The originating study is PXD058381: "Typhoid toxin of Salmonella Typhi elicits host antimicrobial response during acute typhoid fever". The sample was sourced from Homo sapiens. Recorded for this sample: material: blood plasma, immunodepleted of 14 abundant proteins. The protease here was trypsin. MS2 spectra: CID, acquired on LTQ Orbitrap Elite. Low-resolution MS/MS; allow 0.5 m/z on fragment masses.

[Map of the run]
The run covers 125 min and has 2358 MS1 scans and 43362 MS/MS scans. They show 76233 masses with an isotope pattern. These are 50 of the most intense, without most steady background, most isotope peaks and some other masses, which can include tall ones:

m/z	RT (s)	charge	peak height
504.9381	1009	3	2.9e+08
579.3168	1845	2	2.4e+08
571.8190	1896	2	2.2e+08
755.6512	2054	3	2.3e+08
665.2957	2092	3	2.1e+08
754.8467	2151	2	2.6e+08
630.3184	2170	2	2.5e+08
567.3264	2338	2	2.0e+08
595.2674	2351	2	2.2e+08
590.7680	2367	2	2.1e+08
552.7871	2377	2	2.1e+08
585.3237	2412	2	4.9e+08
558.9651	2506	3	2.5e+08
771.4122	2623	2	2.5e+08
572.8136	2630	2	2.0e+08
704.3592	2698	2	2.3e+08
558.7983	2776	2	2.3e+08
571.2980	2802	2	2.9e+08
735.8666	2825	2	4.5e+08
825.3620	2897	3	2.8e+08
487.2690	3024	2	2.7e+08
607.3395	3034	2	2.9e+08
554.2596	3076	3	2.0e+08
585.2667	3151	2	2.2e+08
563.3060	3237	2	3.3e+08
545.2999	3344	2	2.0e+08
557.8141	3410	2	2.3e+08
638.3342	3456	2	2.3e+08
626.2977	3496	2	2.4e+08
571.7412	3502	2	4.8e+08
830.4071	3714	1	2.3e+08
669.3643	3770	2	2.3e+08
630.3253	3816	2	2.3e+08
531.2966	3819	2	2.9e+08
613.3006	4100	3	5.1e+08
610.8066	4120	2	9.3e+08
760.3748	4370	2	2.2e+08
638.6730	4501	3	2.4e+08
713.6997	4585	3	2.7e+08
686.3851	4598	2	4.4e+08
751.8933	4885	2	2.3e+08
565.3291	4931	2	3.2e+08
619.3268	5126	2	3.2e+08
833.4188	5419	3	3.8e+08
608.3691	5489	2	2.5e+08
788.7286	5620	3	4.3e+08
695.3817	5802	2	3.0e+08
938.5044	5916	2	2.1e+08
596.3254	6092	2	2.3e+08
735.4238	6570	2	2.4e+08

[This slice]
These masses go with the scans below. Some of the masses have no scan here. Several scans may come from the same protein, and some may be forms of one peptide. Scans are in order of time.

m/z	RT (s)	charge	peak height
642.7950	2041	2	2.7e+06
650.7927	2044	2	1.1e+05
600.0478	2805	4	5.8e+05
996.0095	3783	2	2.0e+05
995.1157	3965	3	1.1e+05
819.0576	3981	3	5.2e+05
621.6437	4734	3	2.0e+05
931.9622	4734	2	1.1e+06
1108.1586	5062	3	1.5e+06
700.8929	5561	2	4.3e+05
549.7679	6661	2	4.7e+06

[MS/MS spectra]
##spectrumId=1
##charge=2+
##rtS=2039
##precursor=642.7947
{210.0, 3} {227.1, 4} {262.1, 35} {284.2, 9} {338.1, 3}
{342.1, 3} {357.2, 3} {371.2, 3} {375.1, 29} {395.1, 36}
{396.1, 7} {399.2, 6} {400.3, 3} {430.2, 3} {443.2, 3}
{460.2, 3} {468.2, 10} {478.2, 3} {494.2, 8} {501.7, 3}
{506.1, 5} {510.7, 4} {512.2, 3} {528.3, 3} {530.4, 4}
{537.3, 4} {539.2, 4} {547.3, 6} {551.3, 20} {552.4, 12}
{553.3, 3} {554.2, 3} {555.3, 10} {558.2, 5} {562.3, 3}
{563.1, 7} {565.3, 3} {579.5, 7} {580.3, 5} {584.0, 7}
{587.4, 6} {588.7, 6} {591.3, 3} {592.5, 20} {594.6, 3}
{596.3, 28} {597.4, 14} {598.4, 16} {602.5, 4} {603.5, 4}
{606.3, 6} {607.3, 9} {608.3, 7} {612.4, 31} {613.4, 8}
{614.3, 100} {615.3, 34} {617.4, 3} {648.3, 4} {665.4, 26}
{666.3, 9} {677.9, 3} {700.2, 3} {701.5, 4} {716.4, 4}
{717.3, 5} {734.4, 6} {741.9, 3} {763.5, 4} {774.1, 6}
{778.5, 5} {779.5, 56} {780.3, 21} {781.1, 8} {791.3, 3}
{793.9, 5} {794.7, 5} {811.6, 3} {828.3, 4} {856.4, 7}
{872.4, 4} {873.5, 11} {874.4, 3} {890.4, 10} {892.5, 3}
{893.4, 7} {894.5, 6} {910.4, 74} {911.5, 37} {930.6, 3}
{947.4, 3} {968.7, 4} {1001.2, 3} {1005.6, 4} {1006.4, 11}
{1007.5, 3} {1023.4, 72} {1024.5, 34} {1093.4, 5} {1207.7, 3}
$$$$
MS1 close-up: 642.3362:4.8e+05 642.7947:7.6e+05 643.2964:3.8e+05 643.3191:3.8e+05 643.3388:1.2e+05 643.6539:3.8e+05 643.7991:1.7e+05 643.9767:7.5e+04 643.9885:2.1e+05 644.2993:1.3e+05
Possible peptides: {"TC[Carbamidomethyl]IMNNGVGYR": "99%"}
From: Hepatocyte growth factor-like protein (MST1, P26927)
Interpreted peaks: 262.1 (b2); 338.1 (y2); 357.2 (b3-H2O); 375.1 (b3); 395.1 (y3); 396.1 (y3 M+1); 478.2 (a4); 494.2 (y4); 506.1 (b4); 551.3 (y5); 592.5 (y10++); 648.3 (y6-NH3); 665.4 (y6); 666.3 (y6 M+1); 717.3 (b6-NH3); 734.4 (b6); 779.5 (y7); 780.3 (y7 M+1); 791.3 (b7); 872.4 (b8-H2O); 873.5 (b8-NH3); 874.4 (b8-NH3 M+1); 890.4 (b8); 893.4 (y8-NH3); 910.4 (y8); 911.5 (y8 M+1); 947.4 (b9); 1006.4 (y9-NH3); 1007.5 (y9-NH3 M+1); 1023.4 (y9); 1024.5 (y9 M+1); 1093.4 (b10-NH3)

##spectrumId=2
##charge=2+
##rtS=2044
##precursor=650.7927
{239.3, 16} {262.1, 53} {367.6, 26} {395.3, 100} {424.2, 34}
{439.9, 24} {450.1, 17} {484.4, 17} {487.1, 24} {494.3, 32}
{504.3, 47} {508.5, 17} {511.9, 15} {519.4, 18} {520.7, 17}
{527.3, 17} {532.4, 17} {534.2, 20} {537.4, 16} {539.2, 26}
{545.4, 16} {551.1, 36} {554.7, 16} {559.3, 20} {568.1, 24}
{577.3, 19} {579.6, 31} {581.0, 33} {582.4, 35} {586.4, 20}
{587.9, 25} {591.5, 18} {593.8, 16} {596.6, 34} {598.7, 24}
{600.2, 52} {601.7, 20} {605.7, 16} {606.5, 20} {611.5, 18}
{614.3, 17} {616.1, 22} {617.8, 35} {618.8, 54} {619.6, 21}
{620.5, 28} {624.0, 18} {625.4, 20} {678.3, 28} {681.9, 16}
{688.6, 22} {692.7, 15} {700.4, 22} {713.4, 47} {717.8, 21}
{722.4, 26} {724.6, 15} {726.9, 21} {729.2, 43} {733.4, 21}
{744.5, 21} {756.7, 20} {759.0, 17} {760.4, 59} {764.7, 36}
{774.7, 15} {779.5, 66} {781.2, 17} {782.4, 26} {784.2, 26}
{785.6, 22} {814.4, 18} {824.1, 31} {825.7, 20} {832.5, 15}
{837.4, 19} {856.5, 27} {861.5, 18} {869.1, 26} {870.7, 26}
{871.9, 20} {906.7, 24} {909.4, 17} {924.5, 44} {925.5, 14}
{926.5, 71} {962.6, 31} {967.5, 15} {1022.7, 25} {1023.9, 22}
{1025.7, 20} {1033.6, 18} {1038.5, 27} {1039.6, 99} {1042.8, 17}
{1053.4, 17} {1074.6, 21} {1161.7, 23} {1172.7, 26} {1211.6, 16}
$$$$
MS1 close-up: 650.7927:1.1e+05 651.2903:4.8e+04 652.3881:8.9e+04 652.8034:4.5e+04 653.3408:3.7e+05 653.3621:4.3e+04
Relative to scan 1, this peptide measures about 16.00 Da heavier. Shared peaks include scan 1's b2, y3, y4 and y7. Shifted by that mass, divided by the ion's charge: that scan's y8 to 926.5, y9 to 1039.6, y10++ to 600.2.
Possible peptides: {"TC[Carbamidomethyl]IM[Oxidation]NNGVGYR": "99%"}
From: Hepatocyte growth factor-like protein (MST1, P26927)
Interpreted peaks: 262.1 (b2); 395.3 (y3); 494.3 (y4); 504.3 (b4-H2O); 600.2 (y10++); 779.5 (y7); 926.5 (y8); 1039.6 (y9)

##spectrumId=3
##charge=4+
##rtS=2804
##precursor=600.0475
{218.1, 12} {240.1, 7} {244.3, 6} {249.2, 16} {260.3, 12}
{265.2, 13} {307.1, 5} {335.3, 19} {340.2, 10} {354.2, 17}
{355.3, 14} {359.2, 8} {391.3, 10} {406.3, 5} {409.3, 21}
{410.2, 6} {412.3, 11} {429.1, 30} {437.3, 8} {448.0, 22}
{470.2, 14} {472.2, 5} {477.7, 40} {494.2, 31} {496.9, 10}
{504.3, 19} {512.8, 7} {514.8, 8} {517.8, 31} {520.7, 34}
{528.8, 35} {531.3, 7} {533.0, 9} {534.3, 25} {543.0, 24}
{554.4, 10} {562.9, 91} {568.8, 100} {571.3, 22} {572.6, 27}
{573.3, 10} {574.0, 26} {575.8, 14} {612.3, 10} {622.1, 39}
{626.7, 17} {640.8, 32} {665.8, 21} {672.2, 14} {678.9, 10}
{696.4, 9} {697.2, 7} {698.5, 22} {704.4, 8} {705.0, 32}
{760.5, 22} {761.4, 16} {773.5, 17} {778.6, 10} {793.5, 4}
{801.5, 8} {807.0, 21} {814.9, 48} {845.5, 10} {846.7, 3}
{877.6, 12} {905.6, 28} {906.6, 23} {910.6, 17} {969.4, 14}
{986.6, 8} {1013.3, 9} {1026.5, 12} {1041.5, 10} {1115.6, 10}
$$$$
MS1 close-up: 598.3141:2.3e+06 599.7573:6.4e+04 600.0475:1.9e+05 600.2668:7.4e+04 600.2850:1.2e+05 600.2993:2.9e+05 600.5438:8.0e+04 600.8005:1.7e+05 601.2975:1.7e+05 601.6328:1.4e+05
Possible peptides: not identified

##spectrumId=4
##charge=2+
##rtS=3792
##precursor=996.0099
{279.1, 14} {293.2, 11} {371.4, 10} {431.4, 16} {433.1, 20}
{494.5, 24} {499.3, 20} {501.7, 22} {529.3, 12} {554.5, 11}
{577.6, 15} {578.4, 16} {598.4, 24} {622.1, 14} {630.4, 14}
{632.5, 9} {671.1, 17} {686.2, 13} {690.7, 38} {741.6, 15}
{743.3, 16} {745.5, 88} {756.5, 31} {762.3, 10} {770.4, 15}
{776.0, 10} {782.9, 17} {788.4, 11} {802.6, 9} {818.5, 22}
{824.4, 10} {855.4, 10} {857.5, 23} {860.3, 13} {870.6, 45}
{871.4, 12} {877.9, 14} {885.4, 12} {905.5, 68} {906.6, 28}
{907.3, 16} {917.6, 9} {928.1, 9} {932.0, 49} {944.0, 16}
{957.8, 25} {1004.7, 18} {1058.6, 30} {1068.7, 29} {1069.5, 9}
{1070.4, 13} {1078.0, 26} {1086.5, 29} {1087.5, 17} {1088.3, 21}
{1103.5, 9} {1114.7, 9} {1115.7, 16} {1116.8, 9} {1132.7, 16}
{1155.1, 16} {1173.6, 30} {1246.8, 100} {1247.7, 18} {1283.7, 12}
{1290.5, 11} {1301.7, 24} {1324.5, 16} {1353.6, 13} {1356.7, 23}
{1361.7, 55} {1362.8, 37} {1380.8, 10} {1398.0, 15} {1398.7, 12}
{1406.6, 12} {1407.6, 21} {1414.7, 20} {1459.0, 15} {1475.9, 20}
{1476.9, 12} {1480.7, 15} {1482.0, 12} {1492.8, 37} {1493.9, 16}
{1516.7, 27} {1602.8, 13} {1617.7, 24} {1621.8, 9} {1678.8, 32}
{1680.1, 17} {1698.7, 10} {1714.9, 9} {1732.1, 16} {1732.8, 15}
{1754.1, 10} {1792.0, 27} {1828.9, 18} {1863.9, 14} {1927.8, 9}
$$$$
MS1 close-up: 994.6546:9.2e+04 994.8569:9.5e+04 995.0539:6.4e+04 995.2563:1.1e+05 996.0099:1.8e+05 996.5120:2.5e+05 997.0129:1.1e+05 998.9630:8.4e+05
Possible peptides: {"KAIGEMDNQVSQLTSELK": "99%"}
From: Collectin-11 (COLEC11, Q9BWP8)
Interpreted peaks: 499.3 (b5); 630.4 (b6); 690.7 (y6); 745.5 (b7); 818.5 (y7); 905.5 (y8); 906.6 (y8 M+1); 932.0 (y17++); 1004.7 (y9); 1058.6 (a10); 1068.7 (b10-H2O); 1086.5 (b10); 1087.5 (b10 M+1); 1114.7 (y10-H2O); 1132.7 (y10); 1173.6 (b11); 1246.8 (y11); 1247.7 (y11 M+1); 1283.7 (b12-H2O); 1301.7 (b12); 1361.7 (y12); 1362.8 (y12 M+1); 1414.7 (b13); 1492.8 (y13); 1493.9 (y13 M+1); 1602.8 (b15); 1621.8 (y14); 1678.8 (y15); 1714.9 (b16-NH3); 1792.0 (y16)

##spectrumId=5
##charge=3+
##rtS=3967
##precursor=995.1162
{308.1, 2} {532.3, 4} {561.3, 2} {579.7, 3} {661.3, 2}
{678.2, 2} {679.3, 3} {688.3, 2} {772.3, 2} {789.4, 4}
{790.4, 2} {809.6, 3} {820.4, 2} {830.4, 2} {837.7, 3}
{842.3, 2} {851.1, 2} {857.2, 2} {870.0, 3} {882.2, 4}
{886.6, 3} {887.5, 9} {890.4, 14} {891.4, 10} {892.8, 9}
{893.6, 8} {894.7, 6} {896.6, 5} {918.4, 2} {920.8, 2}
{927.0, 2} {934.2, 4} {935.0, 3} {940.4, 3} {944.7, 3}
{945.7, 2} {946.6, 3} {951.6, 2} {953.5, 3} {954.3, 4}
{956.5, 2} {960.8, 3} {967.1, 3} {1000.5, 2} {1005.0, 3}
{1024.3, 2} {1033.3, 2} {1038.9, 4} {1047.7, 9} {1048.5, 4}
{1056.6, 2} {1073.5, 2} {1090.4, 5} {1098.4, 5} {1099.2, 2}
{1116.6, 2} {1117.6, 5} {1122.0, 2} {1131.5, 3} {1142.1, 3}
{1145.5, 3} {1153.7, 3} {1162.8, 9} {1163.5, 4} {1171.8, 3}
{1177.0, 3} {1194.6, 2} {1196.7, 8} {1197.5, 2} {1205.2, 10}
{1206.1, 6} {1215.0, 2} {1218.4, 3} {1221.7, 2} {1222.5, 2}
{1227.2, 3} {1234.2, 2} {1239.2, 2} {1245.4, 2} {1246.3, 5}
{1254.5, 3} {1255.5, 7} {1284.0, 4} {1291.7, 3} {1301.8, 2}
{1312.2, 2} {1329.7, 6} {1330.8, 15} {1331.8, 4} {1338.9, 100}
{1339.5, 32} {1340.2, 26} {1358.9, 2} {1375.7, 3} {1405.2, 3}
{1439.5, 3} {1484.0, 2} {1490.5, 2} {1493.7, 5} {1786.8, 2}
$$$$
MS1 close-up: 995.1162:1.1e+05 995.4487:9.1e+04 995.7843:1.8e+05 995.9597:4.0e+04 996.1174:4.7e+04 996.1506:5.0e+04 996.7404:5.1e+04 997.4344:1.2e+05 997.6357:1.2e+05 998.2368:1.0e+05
Possible peptides: {"FC[Carbamidomethyl]PAVLC[Carbamidomethyl]HPNSPLDEENLTQENQDR": "99%"}
From: Alpha-1-antichymotrypsin (SERPINA3, P01011)
Interpreted peaks: 308.1 (b2); 532.3 (y4); 661.3 (y5); 772.3 (y6-NH3); 789.4 (y6); 790.4 (y6 M+1); 851.1 (y14++); 890.4 (y7); 891.4 (y7 M+1); 892.8 (y23+++); 951.6 (y16++); 1047.7 (b18++); 1117.6 (y9); 1196.7 (b10 or y20-NH3++); 1205.2 (y20++); 1254.5 (y21++); 1338.9 (y23++); 1339.5 (b23-NH3++); 1375.7 (y11); 1405.2 (b24++); 1493.7 (b13)

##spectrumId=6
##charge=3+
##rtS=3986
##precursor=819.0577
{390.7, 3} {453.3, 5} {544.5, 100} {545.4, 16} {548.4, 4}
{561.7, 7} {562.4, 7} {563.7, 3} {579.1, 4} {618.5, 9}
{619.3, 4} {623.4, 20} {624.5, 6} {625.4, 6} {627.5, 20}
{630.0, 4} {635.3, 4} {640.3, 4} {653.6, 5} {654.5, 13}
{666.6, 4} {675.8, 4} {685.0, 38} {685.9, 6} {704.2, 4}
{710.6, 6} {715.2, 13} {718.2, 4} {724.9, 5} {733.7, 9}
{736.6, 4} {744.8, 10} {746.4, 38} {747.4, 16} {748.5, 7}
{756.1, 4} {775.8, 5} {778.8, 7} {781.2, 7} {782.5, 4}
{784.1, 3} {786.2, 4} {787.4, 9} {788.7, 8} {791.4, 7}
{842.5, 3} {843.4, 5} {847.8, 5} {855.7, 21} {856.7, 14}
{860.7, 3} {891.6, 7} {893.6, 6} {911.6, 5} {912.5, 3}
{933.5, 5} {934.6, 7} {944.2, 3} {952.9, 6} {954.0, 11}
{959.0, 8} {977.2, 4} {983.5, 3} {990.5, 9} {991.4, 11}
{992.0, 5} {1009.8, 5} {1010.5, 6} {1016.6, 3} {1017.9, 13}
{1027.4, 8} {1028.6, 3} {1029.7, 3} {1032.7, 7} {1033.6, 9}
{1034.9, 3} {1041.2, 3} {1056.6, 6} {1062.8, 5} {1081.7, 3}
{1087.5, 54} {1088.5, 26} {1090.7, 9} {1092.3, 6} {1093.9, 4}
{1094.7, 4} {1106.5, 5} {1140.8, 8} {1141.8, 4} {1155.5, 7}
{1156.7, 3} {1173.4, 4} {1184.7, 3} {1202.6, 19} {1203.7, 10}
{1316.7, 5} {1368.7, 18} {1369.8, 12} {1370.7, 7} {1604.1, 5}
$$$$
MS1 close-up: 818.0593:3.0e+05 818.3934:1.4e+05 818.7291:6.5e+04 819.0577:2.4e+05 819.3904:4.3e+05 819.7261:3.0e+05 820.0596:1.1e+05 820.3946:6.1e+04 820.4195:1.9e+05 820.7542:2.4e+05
Possible peptides: {"RC[Carbamidomethyl]ADDQPPSILDPPDQVQFEK": "99%"}
From: Hepatocyte growth factor-like protein (MST1, P26927)
Interpreted peaks: 544.5 (y9++); 618.5 (b11-H2O++); 627.5 (b11++); 685.0 (b12++); 715.2 (y12++); 733.7 (b13++); 746.4 (b6); 747.4 (b6 M+1); 843.4 (b7); 855.7 (y15++); 893.6 (y7); 977.2 (y17++); 990.5 (y8); 1027.4 (b9); 1028.6 (b9 M+1); 1087.5 (y9); 1088.5 (y9 M+1); 1090.7 (b19++); 1184.7 (y10-H2O); 1202.6 (y10); 1203.7 (y10 M+1); 1368.7 (b12); 1369.8 (b12 M+1)

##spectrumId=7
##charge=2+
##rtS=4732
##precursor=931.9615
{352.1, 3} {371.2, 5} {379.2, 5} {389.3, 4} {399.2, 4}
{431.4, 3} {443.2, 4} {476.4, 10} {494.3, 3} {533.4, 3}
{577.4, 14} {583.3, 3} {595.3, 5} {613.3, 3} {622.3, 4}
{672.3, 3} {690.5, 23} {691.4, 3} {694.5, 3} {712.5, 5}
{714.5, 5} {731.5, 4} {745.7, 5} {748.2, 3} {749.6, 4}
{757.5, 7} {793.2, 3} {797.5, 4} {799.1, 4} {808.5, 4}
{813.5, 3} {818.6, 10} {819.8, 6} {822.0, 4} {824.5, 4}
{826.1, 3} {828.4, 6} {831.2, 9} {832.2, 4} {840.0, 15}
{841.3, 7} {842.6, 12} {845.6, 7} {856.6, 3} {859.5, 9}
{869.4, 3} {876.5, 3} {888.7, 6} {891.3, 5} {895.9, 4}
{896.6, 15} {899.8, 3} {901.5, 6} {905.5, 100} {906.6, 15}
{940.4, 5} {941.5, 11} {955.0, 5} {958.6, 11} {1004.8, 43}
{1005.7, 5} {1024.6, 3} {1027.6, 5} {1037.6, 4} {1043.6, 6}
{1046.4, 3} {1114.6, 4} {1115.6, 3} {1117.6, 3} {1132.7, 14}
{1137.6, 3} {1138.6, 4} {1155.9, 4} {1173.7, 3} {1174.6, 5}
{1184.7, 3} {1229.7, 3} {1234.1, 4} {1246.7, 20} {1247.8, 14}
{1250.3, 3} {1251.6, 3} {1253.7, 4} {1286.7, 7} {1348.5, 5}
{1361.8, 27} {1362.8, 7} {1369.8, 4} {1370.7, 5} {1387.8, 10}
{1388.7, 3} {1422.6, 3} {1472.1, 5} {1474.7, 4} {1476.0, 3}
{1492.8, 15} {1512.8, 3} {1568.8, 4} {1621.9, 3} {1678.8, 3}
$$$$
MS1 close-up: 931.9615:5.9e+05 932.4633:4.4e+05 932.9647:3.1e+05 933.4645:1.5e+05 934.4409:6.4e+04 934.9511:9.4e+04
Relative to scan 4, the neutral mass is about 128.10 Da lighter. Shared peaks include that scan's y8, y9, y10, y11, y12, y13, y14 and y15. Moved by the same mass: that scan's b10 to 958.6 (b9 here), b12 to 1173.7 (b11 here), b13 to 1286.7 (b12 here).
Possible peptides: {"AIGEMDNQVSQLTSELK": "99%"}
From: Collectin-11 (COLEC11, Q9BWP8)
Interpreted peaks: 389.3 (y3); 476.4 (y4); 577.4 (y5); 690.5 (y6); 691.4 (y6 M+1); 714.5 (b7-NH3); 731.5 (b7); 818.6 (y7); 831.2 (y15-H2O++); 840.0 (y15++); 842.6 (b8-NH3); 859.5 (b8); 888.7 (y8-NH3); 896.6 (y16++); 905.5 (y8); 906.6 (y8 M+1); 941.5 (b9-NH3); 958.6 (b9); 1004.8 (y9); 1005.7 (y9 M+1); 1027.6 (b10-H2O); 1114.6 (y10-H2O); 1132.7 (y10); 1173.7 (b11); 1246.7 (y11); 1247.8 (y11 M+1); 1286.7 (b12); 1361.8 (y12); 1362.8 (y12 M+1); 1369.8 (b13-H2O); 1370.7 (b13-NH3); 1387.8 (b13); 1388.7 (b13 M+1); 1492.8 (y13); 1621.9 (y14); 1678.8 (y15)

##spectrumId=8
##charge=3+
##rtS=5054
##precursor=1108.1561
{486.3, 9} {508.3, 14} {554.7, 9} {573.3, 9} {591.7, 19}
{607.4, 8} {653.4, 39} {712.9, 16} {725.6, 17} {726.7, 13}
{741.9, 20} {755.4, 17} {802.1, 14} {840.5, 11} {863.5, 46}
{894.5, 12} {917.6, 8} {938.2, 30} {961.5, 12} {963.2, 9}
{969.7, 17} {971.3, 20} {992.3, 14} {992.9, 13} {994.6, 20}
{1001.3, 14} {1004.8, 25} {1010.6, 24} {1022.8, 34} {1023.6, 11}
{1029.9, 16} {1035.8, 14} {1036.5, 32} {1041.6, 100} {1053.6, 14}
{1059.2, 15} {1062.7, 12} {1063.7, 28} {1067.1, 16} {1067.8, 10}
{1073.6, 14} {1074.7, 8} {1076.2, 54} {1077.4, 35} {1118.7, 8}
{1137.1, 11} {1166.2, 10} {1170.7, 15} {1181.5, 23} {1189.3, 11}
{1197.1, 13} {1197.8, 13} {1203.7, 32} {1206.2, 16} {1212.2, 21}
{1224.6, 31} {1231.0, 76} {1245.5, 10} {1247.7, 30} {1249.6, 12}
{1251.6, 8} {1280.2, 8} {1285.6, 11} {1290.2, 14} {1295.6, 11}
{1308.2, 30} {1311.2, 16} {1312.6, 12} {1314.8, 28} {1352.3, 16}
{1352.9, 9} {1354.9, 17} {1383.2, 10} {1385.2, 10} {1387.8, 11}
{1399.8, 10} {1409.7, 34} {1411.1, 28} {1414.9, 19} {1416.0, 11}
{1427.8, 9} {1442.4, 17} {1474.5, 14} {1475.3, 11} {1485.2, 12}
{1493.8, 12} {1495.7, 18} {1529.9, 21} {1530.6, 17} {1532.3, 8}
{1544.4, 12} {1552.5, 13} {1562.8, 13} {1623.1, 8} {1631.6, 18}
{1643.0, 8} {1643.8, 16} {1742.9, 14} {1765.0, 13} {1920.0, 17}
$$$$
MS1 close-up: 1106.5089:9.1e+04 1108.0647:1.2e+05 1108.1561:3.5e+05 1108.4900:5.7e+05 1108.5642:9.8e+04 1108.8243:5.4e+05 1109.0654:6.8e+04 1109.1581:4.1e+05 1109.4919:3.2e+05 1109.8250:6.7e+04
Possible peptides: {"C[Carbamidomethyl]VC[Carbamidomethyl]PPQWTGKTC[Carbamidomethyl]QLDANEC[Carbamidomethyl]EAKPC[Carbamidomethyl]VNAK selected as M+1": "40%", "C[Carbamidomethyl]VC[Carbamidomethyl]PPQWTGKTC[Carbamidomethyl]QLDAN[Deamidated]EC[Carbamidomethyl]EAKPC[Carbamidomethyl]VNAK": "5%", "anything else": "55%"}
Deamidation and a 13C precursor both add about 1 Da.
From: Protein jagged-1 (JAG1, P78504), if the peptide is right
Interpreted peaks, taking the likeliest candidate: 573.3 (y5-H2O); 653.4 (y11++); 1073.6 (b18++); 1118.7 (y19++); 1197.8 (y21++); 1354.9 (y23++); 1495.7 (b25++)

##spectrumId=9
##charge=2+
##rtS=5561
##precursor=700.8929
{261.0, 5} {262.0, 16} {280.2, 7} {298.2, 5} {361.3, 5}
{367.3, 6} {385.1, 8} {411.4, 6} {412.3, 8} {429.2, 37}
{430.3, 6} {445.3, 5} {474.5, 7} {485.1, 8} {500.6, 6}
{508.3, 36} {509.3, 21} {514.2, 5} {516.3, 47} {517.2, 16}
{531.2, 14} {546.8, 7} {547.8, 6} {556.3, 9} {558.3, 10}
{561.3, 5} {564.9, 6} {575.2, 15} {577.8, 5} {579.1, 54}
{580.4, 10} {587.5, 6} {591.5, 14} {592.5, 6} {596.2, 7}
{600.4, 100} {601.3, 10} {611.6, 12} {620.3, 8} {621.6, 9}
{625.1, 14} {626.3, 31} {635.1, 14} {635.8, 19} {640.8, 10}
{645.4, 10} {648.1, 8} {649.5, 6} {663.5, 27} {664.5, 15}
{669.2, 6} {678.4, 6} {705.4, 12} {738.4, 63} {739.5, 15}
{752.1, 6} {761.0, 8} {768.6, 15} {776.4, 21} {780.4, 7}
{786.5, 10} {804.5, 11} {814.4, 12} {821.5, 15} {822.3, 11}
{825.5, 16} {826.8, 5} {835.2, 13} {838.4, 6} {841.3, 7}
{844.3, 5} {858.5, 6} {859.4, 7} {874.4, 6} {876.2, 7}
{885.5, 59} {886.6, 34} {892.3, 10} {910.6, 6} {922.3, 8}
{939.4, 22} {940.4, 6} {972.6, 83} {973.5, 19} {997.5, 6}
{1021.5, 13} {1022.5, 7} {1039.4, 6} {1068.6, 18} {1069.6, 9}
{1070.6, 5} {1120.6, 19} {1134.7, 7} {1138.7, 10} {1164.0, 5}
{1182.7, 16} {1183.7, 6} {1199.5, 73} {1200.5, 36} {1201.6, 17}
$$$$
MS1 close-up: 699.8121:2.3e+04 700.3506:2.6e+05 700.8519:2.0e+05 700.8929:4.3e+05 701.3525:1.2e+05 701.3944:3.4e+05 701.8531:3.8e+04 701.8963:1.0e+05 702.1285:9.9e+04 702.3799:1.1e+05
Possible peptides: {"APDKNVIFSPLSI": "99%"}
From: Alpha-1-antichymotrypsin (SERPINA3, P01011)
Interpreted peaks: 412.3 (b4); 429.2 (y4); 430.3 (y4 M+1); 508.3 (b5-H2O); 516.3 (y5); 517.2 (y5 M+1); 645.4 (y6-H2O); 663.5 (y6); 664.5 (y6 M+1); 738.4 (b7); 739.5 (b7 M+1); 776.4 (y7); 885.5 (b8); 886.6 (b8 M+1); 972.6 (b9); 973.5 (b9 M+1); 1182.7 (b11); 1183.7 (b11 M+1)

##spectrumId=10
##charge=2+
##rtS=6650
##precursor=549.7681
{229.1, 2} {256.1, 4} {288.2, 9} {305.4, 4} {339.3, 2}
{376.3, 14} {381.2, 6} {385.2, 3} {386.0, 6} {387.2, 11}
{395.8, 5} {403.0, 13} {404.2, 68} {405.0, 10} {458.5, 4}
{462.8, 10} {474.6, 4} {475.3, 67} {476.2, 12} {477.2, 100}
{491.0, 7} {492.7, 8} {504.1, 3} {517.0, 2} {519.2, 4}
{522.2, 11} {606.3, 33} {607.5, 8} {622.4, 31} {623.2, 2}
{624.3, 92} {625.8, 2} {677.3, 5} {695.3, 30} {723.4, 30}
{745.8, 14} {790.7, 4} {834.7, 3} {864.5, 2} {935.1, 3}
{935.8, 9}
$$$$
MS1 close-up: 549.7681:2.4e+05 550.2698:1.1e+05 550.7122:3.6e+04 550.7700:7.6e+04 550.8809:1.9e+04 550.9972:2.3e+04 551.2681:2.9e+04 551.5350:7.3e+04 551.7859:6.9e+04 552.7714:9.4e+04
Possible peptides: {"FQKAM[Oxidation]DSQK": "35%", "anything else": "65%"}
From: Ryanodine receptor 1 (RYR1, P21817), if the peptide is right
Interpreted peaks: 376.3 (a3); 386.0 (b3-H2O); 387.2 (b3-NH3); 404.2 (b3); 405.0 (b3 M+1); 475.3 (b4); 476.2 (b4 M+1); 477.2 (y4); 622.4 (b5); 623.2 (b5 M+1); 624.3 (y5); 677.3 (y6-H2O); 695.3 (y6)

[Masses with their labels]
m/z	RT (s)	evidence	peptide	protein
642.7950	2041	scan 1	TC[Carbamidomethyl]IMNNGVGYR	MST1
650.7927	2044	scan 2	TC[Carbamidomethyl]IM[Oxidation]NNGVGYR	MST1
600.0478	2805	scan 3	unassigned	-
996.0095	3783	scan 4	KAIGEMDNQVSQLTSELK	COLEC11
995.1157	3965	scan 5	FC[Carbamidomethyl]PAVLC[Carbamidomethyl]HPNSPLDEENLTQENQDR	SERPINA3
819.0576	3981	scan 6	RC[Carbamidomethyl]ADDQPPSILDPPDQVQFEK	MST1
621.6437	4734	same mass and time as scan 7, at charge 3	AIGEMDNQVSQLTSELK	COLEC11
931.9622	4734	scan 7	AIGEMDNQVSQLTSELK	COLEC11
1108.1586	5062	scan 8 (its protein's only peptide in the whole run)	C[Carbamidomethyl]VC[Carbamidomethyl]PPQWTGKTC[Carbamidomethyl]QLDANEC[Carbamidomethyl]EAKPC[Carbamidomethyl]VNAK selected as M+1 (only a guess)	JAG1, if the peptide is right (rests on one peptide)
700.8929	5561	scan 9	APDKNVIFSPLSI	SERPINA3
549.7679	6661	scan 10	FQKAM[Oxidation]DSQK (only a guess)	RYR1, if the peptide is right

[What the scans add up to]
- Scans 1, 2 and 6: 2 peptides of Hepatocyte growth factor-like protein (MST1, P26927). These scans cover residues 109-119 and 447-467 of its 711 residues.
- Scans 4 and 7: 2 peptides of Collectin-11 (COLEC11, Q9BWP8). These scans cover residues 120-137 of its 271 residues.
- Scans 5 and 9: 2 peptides of Alpha-1-antichymotrypsin (SERPINA3, P01011). These scans cover residues 17-41 and 68-80 of its 423 residues.